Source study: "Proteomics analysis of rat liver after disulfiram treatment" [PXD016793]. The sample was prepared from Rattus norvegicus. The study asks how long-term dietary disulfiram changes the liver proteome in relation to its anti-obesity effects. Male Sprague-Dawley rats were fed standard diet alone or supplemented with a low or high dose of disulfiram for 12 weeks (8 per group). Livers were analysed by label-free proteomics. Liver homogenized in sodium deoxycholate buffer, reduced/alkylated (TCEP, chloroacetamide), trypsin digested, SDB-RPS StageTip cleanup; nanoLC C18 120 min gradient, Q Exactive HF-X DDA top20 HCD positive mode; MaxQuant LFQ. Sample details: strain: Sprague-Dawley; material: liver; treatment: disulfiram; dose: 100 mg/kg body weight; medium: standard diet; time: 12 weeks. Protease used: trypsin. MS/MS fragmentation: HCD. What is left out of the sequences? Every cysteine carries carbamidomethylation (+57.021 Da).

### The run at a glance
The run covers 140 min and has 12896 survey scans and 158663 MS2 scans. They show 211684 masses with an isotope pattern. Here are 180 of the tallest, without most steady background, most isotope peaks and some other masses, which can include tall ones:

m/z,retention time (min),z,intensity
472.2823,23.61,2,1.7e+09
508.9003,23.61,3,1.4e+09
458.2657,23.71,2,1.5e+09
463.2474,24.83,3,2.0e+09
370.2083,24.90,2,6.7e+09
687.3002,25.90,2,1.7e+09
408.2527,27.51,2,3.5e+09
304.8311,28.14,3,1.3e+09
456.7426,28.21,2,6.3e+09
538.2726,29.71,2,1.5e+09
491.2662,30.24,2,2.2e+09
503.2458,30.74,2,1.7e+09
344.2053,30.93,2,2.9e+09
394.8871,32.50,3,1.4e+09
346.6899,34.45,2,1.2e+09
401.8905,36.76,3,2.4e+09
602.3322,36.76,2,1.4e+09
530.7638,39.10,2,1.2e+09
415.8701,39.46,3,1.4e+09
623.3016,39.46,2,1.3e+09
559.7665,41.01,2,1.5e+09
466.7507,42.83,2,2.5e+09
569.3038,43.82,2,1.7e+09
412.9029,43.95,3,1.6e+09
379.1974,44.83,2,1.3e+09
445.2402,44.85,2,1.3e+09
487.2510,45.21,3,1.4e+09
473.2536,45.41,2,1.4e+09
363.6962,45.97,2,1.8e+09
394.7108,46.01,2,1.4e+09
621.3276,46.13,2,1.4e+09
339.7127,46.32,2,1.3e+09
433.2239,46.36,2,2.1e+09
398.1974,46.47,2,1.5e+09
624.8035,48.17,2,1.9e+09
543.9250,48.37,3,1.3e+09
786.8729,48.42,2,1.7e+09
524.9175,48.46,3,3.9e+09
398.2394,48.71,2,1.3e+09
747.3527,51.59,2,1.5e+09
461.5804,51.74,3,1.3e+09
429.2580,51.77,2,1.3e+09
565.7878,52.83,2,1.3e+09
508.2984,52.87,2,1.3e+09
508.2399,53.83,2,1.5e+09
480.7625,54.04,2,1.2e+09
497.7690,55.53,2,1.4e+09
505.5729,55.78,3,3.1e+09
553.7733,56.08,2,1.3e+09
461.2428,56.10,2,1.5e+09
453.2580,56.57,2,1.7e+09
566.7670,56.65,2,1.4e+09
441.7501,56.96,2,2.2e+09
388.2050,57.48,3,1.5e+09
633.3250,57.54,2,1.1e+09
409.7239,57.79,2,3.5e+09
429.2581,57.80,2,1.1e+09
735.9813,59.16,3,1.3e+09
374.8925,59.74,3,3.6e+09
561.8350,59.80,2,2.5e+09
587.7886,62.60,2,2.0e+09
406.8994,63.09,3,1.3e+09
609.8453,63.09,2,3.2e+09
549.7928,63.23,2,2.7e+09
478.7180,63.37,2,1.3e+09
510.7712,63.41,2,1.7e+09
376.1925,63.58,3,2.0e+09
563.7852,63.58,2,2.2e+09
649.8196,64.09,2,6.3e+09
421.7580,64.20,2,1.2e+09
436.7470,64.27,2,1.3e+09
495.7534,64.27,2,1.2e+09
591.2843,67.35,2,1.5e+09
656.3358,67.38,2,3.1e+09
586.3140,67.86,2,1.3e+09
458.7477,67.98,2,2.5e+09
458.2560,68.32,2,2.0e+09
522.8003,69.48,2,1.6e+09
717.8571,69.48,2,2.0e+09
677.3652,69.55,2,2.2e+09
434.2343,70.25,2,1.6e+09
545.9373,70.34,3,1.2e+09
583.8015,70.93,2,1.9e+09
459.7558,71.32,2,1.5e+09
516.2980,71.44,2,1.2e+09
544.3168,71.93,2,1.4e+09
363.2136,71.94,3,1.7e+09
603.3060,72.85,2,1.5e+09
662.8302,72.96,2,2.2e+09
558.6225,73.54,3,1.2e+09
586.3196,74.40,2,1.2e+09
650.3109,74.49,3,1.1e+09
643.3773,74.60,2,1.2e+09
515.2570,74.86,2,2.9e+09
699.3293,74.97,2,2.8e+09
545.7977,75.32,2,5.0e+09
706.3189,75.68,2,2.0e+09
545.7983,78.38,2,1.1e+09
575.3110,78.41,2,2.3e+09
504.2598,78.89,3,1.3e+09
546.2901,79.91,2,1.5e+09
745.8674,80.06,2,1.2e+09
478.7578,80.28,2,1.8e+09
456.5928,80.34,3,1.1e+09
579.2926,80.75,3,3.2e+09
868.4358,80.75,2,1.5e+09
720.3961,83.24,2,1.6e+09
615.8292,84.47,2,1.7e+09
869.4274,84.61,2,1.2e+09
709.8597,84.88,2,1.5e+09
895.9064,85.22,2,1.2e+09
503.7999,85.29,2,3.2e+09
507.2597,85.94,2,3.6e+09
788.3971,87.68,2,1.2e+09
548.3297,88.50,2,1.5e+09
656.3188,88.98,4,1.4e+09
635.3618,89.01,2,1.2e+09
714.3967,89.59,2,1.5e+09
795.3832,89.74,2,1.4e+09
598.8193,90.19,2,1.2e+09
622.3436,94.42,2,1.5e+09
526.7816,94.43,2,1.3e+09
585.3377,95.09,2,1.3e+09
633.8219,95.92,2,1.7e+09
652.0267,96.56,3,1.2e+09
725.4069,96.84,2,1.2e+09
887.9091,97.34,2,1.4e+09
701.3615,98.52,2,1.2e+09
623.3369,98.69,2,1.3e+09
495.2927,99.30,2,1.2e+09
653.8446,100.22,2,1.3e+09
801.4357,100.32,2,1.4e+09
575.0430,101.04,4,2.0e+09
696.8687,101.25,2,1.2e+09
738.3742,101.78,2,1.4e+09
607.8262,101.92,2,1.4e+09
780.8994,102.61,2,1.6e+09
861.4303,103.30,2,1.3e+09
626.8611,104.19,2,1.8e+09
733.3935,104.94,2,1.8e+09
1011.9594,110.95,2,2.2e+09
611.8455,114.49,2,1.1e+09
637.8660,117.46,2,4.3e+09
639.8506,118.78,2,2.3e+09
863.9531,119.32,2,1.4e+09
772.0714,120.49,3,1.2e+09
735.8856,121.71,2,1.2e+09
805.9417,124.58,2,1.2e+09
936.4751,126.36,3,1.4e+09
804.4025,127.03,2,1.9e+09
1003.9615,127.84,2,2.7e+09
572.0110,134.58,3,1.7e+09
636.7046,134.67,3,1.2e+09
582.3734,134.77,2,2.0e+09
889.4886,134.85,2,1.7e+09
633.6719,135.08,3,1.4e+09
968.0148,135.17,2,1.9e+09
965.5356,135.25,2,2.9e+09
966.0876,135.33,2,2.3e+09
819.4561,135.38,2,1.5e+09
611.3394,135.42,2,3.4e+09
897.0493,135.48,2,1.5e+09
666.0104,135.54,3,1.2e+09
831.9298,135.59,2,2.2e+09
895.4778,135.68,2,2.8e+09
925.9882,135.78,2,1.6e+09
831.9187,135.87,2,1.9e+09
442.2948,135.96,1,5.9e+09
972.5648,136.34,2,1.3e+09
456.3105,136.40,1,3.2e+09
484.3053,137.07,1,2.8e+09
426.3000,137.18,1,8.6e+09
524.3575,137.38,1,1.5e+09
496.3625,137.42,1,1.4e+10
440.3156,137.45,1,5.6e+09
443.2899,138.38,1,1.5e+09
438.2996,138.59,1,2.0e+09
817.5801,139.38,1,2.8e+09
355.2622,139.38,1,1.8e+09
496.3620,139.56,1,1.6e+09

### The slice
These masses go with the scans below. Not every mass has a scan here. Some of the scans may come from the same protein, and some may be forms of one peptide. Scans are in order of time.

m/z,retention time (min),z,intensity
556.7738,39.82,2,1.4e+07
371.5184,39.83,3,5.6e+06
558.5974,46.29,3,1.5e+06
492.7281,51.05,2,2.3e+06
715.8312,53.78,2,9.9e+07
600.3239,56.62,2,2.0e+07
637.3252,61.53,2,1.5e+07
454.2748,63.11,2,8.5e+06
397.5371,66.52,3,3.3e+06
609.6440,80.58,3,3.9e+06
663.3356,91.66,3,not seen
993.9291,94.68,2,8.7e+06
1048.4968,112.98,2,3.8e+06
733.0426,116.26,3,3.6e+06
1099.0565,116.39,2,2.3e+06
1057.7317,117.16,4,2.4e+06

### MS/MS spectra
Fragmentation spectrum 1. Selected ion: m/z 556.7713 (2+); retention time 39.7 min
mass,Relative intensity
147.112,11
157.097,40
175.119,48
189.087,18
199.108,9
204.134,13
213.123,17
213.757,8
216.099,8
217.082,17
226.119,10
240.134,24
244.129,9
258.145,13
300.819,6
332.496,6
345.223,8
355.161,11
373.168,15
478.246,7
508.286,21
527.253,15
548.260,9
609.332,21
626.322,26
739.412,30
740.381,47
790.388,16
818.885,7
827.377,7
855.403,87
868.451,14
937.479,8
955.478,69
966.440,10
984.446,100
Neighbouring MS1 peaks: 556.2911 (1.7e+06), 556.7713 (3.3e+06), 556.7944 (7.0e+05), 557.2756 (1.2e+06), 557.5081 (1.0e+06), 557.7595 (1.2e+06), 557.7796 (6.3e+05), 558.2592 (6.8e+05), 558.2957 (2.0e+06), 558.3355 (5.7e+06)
Best candidate: KEDMTYAVR
Reliability: very likely
Source protein: Serine/arginine-rich splicing factor 1 (Srsf1, A0A8I6GMR8)
Identified fragments: y1 at 175.119, y3 at 345.223, y4 at 508.286, y5 at 609.332, y6 at 740.381, y7 at 855.403, y8 at 984.446, b2 at 258.145, b3 at 373.168, y8-H2O at 966.440, b2-H2O at 240.134, b3-H2O at 355.161, precursor-NH3^2 at 548.260

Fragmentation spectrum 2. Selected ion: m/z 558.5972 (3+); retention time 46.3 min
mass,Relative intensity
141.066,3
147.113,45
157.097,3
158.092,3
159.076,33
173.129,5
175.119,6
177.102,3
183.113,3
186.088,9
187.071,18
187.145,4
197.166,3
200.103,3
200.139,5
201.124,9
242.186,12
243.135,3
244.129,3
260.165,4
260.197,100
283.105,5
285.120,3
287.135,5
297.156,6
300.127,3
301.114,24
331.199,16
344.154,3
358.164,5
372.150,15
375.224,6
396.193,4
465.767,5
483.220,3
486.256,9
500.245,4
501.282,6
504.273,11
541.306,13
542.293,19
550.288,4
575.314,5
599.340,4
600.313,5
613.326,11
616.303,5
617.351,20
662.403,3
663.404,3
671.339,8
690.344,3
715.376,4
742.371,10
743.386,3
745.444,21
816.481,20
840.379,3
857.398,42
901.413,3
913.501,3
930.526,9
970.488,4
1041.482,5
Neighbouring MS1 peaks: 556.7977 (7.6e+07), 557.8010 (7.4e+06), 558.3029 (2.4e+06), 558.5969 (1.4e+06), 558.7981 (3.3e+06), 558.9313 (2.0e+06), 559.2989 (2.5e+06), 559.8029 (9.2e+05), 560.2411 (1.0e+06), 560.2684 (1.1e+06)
Best candidate: TGQAAGFSYTDANKN(deam)K
Reliability: likely
Runners-up: TGQAAGFSYTDAN(deam)KNK (long shot)
Source protein: Cytochrome c, somatic (Cycs, P62898)
Identified fragments under the best match: y1 at 147.113, y4 at 504.273, y5 at 575.314, y6 at 690.344, y7^2 at 396.193, y9 at 1041.482, b2 at 159.076, b3 at 287.135, y4-NH3^2 at 244.129, b2-H2O at 141.066

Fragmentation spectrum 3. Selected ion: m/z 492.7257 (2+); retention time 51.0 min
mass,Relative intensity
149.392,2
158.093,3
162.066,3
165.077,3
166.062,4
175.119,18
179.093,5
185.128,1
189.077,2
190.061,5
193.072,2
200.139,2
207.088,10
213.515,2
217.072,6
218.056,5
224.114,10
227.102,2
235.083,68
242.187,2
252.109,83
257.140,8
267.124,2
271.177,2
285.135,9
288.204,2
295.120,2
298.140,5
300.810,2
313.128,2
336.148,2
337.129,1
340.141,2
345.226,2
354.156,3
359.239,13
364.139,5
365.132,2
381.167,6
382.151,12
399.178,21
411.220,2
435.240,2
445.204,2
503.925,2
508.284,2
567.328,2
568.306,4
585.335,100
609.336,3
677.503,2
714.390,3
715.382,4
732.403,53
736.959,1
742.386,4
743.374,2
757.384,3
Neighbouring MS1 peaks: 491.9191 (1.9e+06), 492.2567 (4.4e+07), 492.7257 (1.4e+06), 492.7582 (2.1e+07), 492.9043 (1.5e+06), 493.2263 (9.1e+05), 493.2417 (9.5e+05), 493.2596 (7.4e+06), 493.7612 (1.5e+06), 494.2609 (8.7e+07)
Compared with scan 1, this peptide measures about 128.09 Da lighter. The peaks in common include scan 1's y1, y3, y4 and y5.
Best candidate: EDMTYAVR
Reliability: toss-up
Source protein: Serine/arginine-rich splicing factor 1 (Srsf1, A0A8I6GMR8), if the peptide is right
Identified fragments: y1 at 175.119, y3 at 345.226, y4 at 508.284, y5 at 609.336, y1-NH3 at 158.093
Likely also present: NHFPEALR (2+, m/z 492.26): b2 at 252.109, y2 at 288.204, y3 at 359.239, b3 at 399.178, y5 at 585.335, y6 at 732.403

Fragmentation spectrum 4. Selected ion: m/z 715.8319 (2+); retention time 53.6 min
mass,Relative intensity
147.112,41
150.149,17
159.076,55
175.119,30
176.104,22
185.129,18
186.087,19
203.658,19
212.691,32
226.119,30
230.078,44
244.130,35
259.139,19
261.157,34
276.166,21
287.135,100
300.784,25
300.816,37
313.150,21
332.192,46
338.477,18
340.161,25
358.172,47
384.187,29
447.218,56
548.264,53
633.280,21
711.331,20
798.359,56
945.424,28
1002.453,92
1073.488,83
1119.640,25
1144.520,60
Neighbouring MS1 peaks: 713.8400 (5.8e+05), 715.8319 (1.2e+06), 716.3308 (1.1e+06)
Best candidate: TGQAAGFSYTDANK
Reliability: near certain
Source protein: Cytochrome c, somatic (Cycs, P62898)
Identified fragments: y1 at 147.112, y2 at 261.157, y3 at 332.192, y4 at 447.218, y5 at 548.264, y6 at 711.331, y7 at 798.359, y8 at 945.424, y9 at 1002.453, y10 at 1073.488, y11 at 1144.520, b2 at 159.076, b3 at 287.135, b4 at 358.172, y2-NH3 at 244.130, b4-H2O at 340.161, a3 at 259.139, internal GQ at 186.087

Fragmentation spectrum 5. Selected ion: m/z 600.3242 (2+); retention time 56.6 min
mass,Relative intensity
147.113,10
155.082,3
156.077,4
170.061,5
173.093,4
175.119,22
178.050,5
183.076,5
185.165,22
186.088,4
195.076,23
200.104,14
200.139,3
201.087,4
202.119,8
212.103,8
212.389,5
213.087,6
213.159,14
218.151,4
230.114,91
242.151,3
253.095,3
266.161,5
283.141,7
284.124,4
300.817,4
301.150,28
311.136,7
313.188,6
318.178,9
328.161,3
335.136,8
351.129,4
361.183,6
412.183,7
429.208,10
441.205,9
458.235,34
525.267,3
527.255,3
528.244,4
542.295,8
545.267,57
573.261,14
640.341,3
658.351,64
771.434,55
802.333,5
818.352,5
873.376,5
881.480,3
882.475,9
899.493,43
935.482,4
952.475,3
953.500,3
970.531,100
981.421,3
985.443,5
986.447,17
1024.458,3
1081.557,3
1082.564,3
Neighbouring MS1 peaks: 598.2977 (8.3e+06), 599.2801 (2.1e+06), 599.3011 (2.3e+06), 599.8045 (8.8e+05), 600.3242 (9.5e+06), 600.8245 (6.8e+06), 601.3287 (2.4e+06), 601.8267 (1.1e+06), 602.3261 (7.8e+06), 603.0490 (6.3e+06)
Best candidate: TQAQLLSPGER
Reliability: near certain
Source protein: DNA damage inducible 1 homolog 2 (Ddi2, A0A8I5Y0Y2)
Identified fragments: y1 at 175.119, y3 at 361.183, y4 at 458.235, y5 at 545.267, y6 at 658.351, y7 at 771.434, y8 at 899.493, y9 at 970.531, b2 at 230.114, b3 at 301.150, b4 at 429.208, b5 at 542.295, y4-NH3 at 441.205, y5-H2O at 527.255, y5-NH3 at 528.244, y6-H2O at 640.341, y8-H2O at 881.480, y8-NH3 at 882.475, y9-NH3 at 953.500, y10-NH3 at 1081.557, b2-H2O at 212.103, b2-NH3 at 213.087, b3-H2O at 283.141, b3-NH3 at 284.124, b4-NH3 at 412.183, b5-NH3 at 525.267, a2 at 202.119, internal PG at 155.082, internal QA at 200.104, internal QL at 242.151, internal AQL at 313.188, internal QAQ at 328.161, y10-NH3 M+1 at 1082.564

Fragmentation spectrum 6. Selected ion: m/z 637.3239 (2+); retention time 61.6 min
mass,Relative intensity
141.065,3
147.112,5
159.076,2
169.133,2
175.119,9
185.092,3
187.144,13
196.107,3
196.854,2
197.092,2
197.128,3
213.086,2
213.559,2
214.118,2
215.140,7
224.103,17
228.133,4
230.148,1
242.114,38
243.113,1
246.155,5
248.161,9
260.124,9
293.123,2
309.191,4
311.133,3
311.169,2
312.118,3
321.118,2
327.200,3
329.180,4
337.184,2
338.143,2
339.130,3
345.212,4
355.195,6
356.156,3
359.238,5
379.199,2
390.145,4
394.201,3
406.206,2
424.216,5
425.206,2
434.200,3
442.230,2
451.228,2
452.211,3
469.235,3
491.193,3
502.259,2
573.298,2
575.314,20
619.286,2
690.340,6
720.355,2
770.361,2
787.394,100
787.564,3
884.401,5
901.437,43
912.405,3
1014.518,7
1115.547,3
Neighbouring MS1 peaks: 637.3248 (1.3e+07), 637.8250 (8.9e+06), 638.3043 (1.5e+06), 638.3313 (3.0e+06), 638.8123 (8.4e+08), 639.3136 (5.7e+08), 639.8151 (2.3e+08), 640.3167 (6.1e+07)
Best candidate: GTTLNPDSEIAR
Reliability: near certain
Source protein: Cell adhesion molecule CEACAM1 (Ceacam1, P16573)
Identified fragments: y1 at 175.119, y2 at 246.155, y3 at 359.238, y5 at 575.314, y6 at 690.340, y7 at 787.394, y7^2 at 394.201, y8 at 901.437, y8^2 at 451.228, y9 at 1014.518, b2 at 159.076, b3 at 260.124, y7-NH3 at 770.361, y8-NH3 at 884.401, b2-H2O at 141.065, b3-H2O at 242.114, b4-H2O at 355.195, b5-H2O at 469.235, internal PD-CO at 185.092, internal TL-CO at 187.144, internal TL-H2O at 197.128, internal PD at 213.086, internal TL at 215.140, internal LN at 228.133, internal TLN-H2O at 311.169, internal TLN at 329.180

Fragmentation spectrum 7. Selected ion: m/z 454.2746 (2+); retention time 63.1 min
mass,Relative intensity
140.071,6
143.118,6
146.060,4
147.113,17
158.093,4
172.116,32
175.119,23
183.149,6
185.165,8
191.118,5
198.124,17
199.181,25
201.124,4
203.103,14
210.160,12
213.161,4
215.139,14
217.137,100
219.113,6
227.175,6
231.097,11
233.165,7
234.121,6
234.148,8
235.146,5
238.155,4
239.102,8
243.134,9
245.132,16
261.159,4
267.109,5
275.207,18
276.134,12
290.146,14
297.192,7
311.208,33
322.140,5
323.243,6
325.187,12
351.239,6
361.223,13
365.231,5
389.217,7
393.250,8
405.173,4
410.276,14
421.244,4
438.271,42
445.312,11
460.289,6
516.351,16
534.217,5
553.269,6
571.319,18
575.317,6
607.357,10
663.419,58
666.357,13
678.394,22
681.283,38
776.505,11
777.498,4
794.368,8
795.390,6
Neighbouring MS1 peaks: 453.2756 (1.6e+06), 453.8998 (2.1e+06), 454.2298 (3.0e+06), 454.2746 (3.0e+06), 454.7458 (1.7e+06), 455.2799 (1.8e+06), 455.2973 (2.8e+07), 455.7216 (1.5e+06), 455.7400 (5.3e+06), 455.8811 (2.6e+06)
Best candidate: MIFAGIKK
Reliability: very likely
Source protein: Cytochrome c, somatic (Cycs, P62898) (or a close relative)
Identified fragments: y1 at 147.113, y2 at 275.207, y4 at 445.312, y5 at 516.351, y6 at 663.419, y7 at 776.505, b2 at 245.132, a2 at 217.137, internal FAG at 276.134, internal IFAG at 389.217

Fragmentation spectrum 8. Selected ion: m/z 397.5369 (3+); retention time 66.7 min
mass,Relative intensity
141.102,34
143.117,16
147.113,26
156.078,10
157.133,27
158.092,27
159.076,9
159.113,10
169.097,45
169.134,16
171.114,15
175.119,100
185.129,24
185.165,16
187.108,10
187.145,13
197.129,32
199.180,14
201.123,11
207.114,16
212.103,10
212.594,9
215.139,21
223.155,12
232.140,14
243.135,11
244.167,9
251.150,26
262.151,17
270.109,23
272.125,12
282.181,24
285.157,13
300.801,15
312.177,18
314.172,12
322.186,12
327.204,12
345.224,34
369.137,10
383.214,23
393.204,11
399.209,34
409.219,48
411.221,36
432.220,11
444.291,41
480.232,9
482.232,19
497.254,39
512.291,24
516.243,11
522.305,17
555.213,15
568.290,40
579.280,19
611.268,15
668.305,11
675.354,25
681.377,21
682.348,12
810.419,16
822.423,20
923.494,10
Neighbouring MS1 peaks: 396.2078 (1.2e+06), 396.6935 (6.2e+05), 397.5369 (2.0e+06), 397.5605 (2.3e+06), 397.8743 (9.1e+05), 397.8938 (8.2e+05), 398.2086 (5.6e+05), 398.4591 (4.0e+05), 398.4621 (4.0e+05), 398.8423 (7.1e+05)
Best candidate: VDGPRSPSYGR
Reliability: very likely
Source protein: Serine/arginine-rich splicing factor 1 (Srsf1, A0A8I6GMR8)
Identified fragments: y1 at 175.119, y2 at 232.140, y4 at 482.232, y5 at 579.280, y7 at 822.423, b3 at 272.125, b9^2 at 480.232, y1-NH3 at 158.092, a2 at 187.108

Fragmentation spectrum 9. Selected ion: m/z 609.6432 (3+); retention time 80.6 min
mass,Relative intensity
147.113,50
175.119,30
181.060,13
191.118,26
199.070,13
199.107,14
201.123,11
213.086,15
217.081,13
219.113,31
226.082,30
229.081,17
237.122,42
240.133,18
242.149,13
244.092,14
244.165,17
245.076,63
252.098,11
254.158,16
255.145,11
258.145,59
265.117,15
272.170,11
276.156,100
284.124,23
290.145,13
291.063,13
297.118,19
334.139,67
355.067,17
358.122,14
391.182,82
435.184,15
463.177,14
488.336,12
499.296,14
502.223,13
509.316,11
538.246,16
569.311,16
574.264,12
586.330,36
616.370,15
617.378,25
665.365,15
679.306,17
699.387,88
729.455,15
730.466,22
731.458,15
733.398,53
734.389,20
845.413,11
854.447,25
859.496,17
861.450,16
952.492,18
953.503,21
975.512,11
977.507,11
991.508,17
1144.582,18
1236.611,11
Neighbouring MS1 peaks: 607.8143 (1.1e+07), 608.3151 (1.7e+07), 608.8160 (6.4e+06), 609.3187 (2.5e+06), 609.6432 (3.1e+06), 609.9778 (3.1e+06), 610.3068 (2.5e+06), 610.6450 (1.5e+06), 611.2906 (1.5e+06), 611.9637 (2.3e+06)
Best candidate: ENADPRPSVQFSNLPR
Reliability: near certain
Source protein: DNA damage inducible 1 homolog 2 (Ddi2, A0A8I5Y0Y2)
Identified fragments: y1 at 175.119, y2 at 272.170, y4 at 499.296, y5 at 586.330, y6 at 733.398, y7 at 861.450, y12^2 at 699.387, b2 at 244.092, y2-H2O at 254.158, y2-NH3 at 255.145, y5-NH3 at 569.311, b2-H2O at 226.082, b3-H2O at 297.118, internal ADP at 284.124

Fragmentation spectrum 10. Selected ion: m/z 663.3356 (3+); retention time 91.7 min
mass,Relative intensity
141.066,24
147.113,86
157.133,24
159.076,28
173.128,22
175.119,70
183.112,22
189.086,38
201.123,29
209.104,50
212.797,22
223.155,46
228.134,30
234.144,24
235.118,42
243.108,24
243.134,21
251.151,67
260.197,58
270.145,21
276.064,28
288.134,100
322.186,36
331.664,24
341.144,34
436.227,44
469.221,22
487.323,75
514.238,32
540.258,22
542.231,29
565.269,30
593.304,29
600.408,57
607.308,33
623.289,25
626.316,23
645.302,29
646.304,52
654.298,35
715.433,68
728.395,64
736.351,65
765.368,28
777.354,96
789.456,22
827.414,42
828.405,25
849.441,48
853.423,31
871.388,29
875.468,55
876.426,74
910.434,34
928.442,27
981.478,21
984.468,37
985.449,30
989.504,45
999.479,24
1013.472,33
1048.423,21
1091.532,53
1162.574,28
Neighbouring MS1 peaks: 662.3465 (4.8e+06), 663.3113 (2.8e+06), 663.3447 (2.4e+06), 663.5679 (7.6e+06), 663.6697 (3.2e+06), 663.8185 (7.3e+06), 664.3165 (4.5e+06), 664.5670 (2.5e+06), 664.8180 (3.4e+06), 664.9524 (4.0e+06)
Best candidate: STVPHAYATANCDLGAVLK
Reliability: near certain
Source protein: Ac1164 (Pdhx, Q7TQ85)
Identified fragments: y1 at 147.113, y2 at 260.197, y5 at 487.323, y6 at 600.408, y7 at 715.433, y8 at 875.468, y9 at 989.504, b2 at 189.086, b6 at 593.304, b8 at 827.414, b9 at 928.442, b10 at 999.479, b3-H2O at 270.145, b9-H2O at 910.434, b10-H2O at 981.478, internal GAV at 228.134, internal PHAY at 469.221, internal PHAYA at 540.258

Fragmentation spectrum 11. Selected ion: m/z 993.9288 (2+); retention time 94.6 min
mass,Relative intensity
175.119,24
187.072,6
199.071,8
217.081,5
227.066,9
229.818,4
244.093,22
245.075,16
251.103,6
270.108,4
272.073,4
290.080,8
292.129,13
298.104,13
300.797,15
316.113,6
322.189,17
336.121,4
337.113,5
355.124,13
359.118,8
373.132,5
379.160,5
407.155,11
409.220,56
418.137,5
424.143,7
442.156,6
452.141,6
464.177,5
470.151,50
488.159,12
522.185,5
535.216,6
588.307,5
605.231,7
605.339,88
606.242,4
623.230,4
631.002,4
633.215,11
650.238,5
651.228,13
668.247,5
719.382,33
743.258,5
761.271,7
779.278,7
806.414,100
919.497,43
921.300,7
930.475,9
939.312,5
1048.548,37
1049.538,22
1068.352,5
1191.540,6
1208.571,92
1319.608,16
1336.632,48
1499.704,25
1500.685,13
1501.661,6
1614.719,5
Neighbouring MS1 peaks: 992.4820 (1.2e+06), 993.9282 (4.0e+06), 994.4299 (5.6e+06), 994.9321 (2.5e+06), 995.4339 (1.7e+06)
Best candidate: EDAGDYQCEISNPVSFR
Reliability: near certain
Source protein: Cell adhesion molecule CEACAM1 (Ceacam1, P16573)
Identified fragments: y1 at 175.119, y2 at 322.189, y3 at 409.220, y5 at 605.339, y6 at 719.382, y7 at 806.414, y8 at 919.497, y9 at 1048.548, y10 at 1208.571, y11 at 1336.632, y12 at 1499.704, y13 at 1614.719, b2 at 245.075, b3 at 316.113, b4 at 373.132, b5 at 488.159, b6 at 651.228, b7 at 779.278, b8 at 939.312, b9 at 1068.352, y5-NH3 at 588.307, y10-NH3 at 1191.540, y11-NH3 at 1319.608, b2-H2O at 227.066, b3-H2O at 298.104, b4-H2O at 355.124, b5-H2O at 470.151, b6-H2O at 633.215, b7-H2O at 761.271, b8-H2O at 921.300, a2 at 217.081, a6 at 623.230, internal DA at 187.072, internal DAG at 244.093, internal CE at 290.080, internal YQ at 292.129, internal GDY at 336.121, internal DAGD at 359.118, internal DYQ at 407.155, internal QCE at 418.137, internal GDYQ at 464.177

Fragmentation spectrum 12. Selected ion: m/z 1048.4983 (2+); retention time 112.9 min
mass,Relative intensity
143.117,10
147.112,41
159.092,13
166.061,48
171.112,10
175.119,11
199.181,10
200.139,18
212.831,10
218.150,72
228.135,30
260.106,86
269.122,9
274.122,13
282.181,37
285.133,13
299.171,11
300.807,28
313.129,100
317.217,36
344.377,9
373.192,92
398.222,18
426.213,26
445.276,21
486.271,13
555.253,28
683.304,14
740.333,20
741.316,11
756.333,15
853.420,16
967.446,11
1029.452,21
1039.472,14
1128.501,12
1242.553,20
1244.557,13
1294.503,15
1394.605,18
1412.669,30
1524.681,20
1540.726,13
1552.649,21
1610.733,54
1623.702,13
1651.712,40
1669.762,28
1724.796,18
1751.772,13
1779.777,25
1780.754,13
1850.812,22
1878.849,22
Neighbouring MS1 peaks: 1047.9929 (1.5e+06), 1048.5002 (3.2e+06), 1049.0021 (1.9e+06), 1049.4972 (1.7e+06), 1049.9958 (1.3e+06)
Best candidate: no confident match

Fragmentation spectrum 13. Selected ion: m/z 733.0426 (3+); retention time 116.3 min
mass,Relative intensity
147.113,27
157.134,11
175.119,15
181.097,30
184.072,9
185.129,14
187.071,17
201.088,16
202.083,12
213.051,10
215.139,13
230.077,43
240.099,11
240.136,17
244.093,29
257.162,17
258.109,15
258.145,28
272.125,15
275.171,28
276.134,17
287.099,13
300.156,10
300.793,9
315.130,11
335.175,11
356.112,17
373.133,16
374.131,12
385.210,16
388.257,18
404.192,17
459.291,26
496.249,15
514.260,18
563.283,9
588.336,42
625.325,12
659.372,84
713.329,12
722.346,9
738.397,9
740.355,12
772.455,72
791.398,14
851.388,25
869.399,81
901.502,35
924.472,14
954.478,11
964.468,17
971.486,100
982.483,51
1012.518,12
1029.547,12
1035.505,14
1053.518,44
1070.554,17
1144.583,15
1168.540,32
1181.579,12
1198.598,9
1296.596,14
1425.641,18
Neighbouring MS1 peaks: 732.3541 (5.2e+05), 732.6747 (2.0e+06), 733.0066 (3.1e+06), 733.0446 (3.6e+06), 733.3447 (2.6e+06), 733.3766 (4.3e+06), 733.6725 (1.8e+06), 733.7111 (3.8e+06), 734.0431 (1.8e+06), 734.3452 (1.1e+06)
Best candidate: EDIRPEEIADQELAEAIQK
Reliability: very likely
Source protein: DNA damage inducible 1 homolog 2 (Ddi2, A0A8I5Y0Y2)
Identified fragments: y1 at 147.113, y2 at 275.171, y3 at 388.257, y4 at 459.291, y5 at 588.336, y6 at 659.372, y7 at 772.455, y8 at 901.502, y9 at 1029.547, y10 at 1144.583, b4 at 514.260, b6 at 740.355, b7 at 869.399, b8 at 982.483, b9 at 1053.518, b10 at 1168.540, b11 at 1296.596, b12 at 1425.641, b12^2 at 713.329, y2-H2O at 257.162, y2-NH3 at 258.145, y9-NH3 at 1012.518, y11-NH3 at 1198.598, b4-H2O at 496.249, b6-H2O at 722.346, b7-H2O at 851.388, b8-H2O at 964.468, b9-H2O at 1035.505, internal IA-CO at 157.134, internal IA at 185.129, internal AD at 187.071, internal AE at 201.088, internal QE-H2O at 240.099, internal DQ at 244.093, internal QE at 258.109, internal AEA at 272.125, internal IAD at 300.156, internal ADQ at 315.130, internal DQE at 373.133, internal LAEA at 385.210

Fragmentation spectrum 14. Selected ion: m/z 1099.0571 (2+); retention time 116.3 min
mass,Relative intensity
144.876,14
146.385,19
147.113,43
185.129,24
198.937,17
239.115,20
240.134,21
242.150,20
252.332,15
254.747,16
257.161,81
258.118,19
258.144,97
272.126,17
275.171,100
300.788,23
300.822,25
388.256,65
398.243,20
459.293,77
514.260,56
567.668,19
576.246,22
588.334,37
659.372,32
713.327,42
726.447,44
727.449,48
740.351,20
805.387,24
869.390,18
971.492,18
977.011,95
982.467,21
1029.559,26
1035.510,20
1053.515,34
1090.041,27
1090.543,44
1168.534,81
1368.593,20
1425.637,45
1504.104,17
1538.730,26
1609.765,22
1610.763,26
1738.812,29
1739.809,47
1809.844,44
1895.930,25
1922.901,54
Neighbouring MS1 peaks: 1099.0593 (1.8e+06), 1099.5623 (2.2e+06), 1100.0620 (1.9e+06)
Same neutral mass as scan 13, in a different charge state and at about the same time. Shared peaks include scan 13's b12^2, y1, y2, y3, y4, y5, y6 and y9.
Best candidate: EDIRPEEIADQELAEAIQK
Reliability: near certain
Source protein: DNA damage inducible 1 homolog 2 (Ddi2, A0A8I5Y0Y2)
Identified fragments: y1 at 147.113, y2 at 275.171, y3 at 388.256, y4 at 459.293, y5 at 588.334, y6 at 659.372, y9 at 1029.559, y17^2 at 977.011, b4 at 514.260, b6 at 740.351, b7 at 869.390, b8 at 982.467, b9 at 1053.515, b10 at 1168.534, b12 at 1425.637, b12^2 at 713.327, b13 at 1538.730, b14 at 1609.765, b14^2 at 805.387, b15 at 1738.812, b16 at 1809.844, b17 at 1922.901, y2-H2O at 257.161, y2-NH3 at 258.144, b9-H2O at 1035.510, precursor-H2O^2 at 1090.041, precursor-NH3^2 at 1090.543, internal IA at 185.129, internal IQ at 242.150, internal AEA at 272.126, b14 M+1 at 1610.763, b15 M+1 at 1739.809

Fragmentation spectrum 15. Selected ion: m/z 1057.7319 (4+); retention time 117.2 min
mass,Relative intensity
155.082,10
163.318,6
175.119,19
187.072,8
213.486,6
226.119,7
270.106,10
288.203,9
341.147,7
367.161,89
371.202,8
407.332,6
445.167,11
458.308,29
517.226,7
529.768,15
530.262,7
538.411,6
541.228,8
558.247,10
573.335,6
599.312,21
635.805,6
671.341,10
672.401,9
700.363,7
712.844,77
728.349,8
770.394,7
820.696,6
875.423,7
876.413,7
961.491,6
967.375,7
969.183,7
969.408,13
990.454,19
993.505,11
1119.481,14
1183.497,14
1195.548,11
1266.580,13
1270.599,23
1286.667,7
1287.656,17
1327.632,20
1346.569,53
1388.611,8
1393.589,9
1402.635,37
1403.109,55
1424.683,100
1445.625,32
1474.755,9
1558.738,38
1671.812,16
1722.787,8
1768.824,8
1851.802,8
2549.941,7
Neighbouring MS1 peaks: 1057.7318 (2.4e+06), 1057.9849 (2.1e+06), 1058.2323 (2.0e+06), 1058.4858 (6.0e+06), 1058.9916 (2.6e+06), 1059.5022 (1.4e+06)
Best candidate: RVDIDEFDENKFVDEHEEAAAASGEPGPDPCEVDGLLR
Reliability: very likely
Source protein: Actin-related protein 2/3 complex subunit 5-like protein (Arpc5l, A1L108)
Identified fragments: y1 at 175.119, y2 at 288.203, y4 at 458.308, y5 at 573.335, y6 at 672.401, y8 at 961.491, y9^2 at 529.768, y11 at 1270.599, y11^2 at 635.805, y12 at 1327.632, y13 at 1424.683, y13^2 at 712.844, y17 at 1768.824, b3 at 371.202, b5 at 599.312, b6 at 728.349, b7 at 875.423, b8 at 990.454, b9 at 1119.481, b14 at 1722.787, b21^3 at 820.696, b25^2 at 1402.635, b25-H2O^2 at 1393.589, a6 at 700.363, internal PG at 155.082, internal GE at 187.072, internal GPD at 270.106, internal GEPG at 341.147, internal PGPD at 367.161

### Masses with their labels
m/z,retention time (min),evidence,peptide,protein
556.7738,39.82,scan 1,KEDMTYAVR,Srsf1
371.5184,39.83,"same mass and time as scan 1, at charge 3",KEDMTYAVR,Srsf1
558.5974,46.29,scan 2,TGQAAGFSYTDANKN(deam)K (site uncertain),Cycs
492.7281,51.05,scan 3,EDMTYAVR (uncertain),"Srsf1, if the peptide is right"
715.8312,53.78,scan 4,TGQAAGFSYTDANK,Cycs
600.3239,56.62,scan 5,TQAQLLSPGER,Ddi2
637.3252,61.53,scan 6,GTTLNPDSEIAR,Ceacam1
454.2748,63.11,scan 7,MIFAGIKK,Cycs (or a close relative)
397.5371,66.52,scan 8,VDGPRSPSYGR,Srsf1
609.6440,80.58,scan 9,ENADPRPSVQFSNLPR,Ddi2
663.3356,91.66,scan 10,STVPHAYATANCDLGAVLK,Pdhx
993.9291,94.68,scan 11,EDAGDYQCEISNPVSFR,Ceacam1
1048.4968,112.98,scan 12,unlabelled,-
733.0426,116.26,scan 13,EDIRPEEIADQELAEAIQK,Ddi2
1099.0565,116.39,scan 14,EDIRPEEIADQELAEAIQK,Ddi2
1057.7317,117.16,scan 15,RVDIDEFDENKFVDEHEEAAAASGEPGPDPCEVDGLLR,Arpc5l

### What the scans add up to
- Scans 1 and 8: 2 peptides of Serine/arginine-rich splicing factor 1 (Srsf1, A0A8I6GMR8). These scans cover residues 165-173 and 194-204 of its 253 residues. Scan 3 may belong here too.
- Scans 2, 4 and 7: 3 peptides of Cytochrome c, somatic (Cycs, P62898). These scans cover residues 41-56 and 81-88 of its 105 residues. 1 of the peptides could also come from a close relative.
- Scans 5, 9, 13 and 14: 3 peptides of DNA damage inducible 1 homolog 2 (Ddi2, A0A8I5Y0Y2). These scans cover residues 78-93, 115-125 and 371-389 of its 986 residues.
- Scans 6 and 11: 2 peptides of Cell adhesion molecule CEACAM1 (Ceacam1, P16573). These scans cover residues 70-81 and 385-401 of its 519 residues.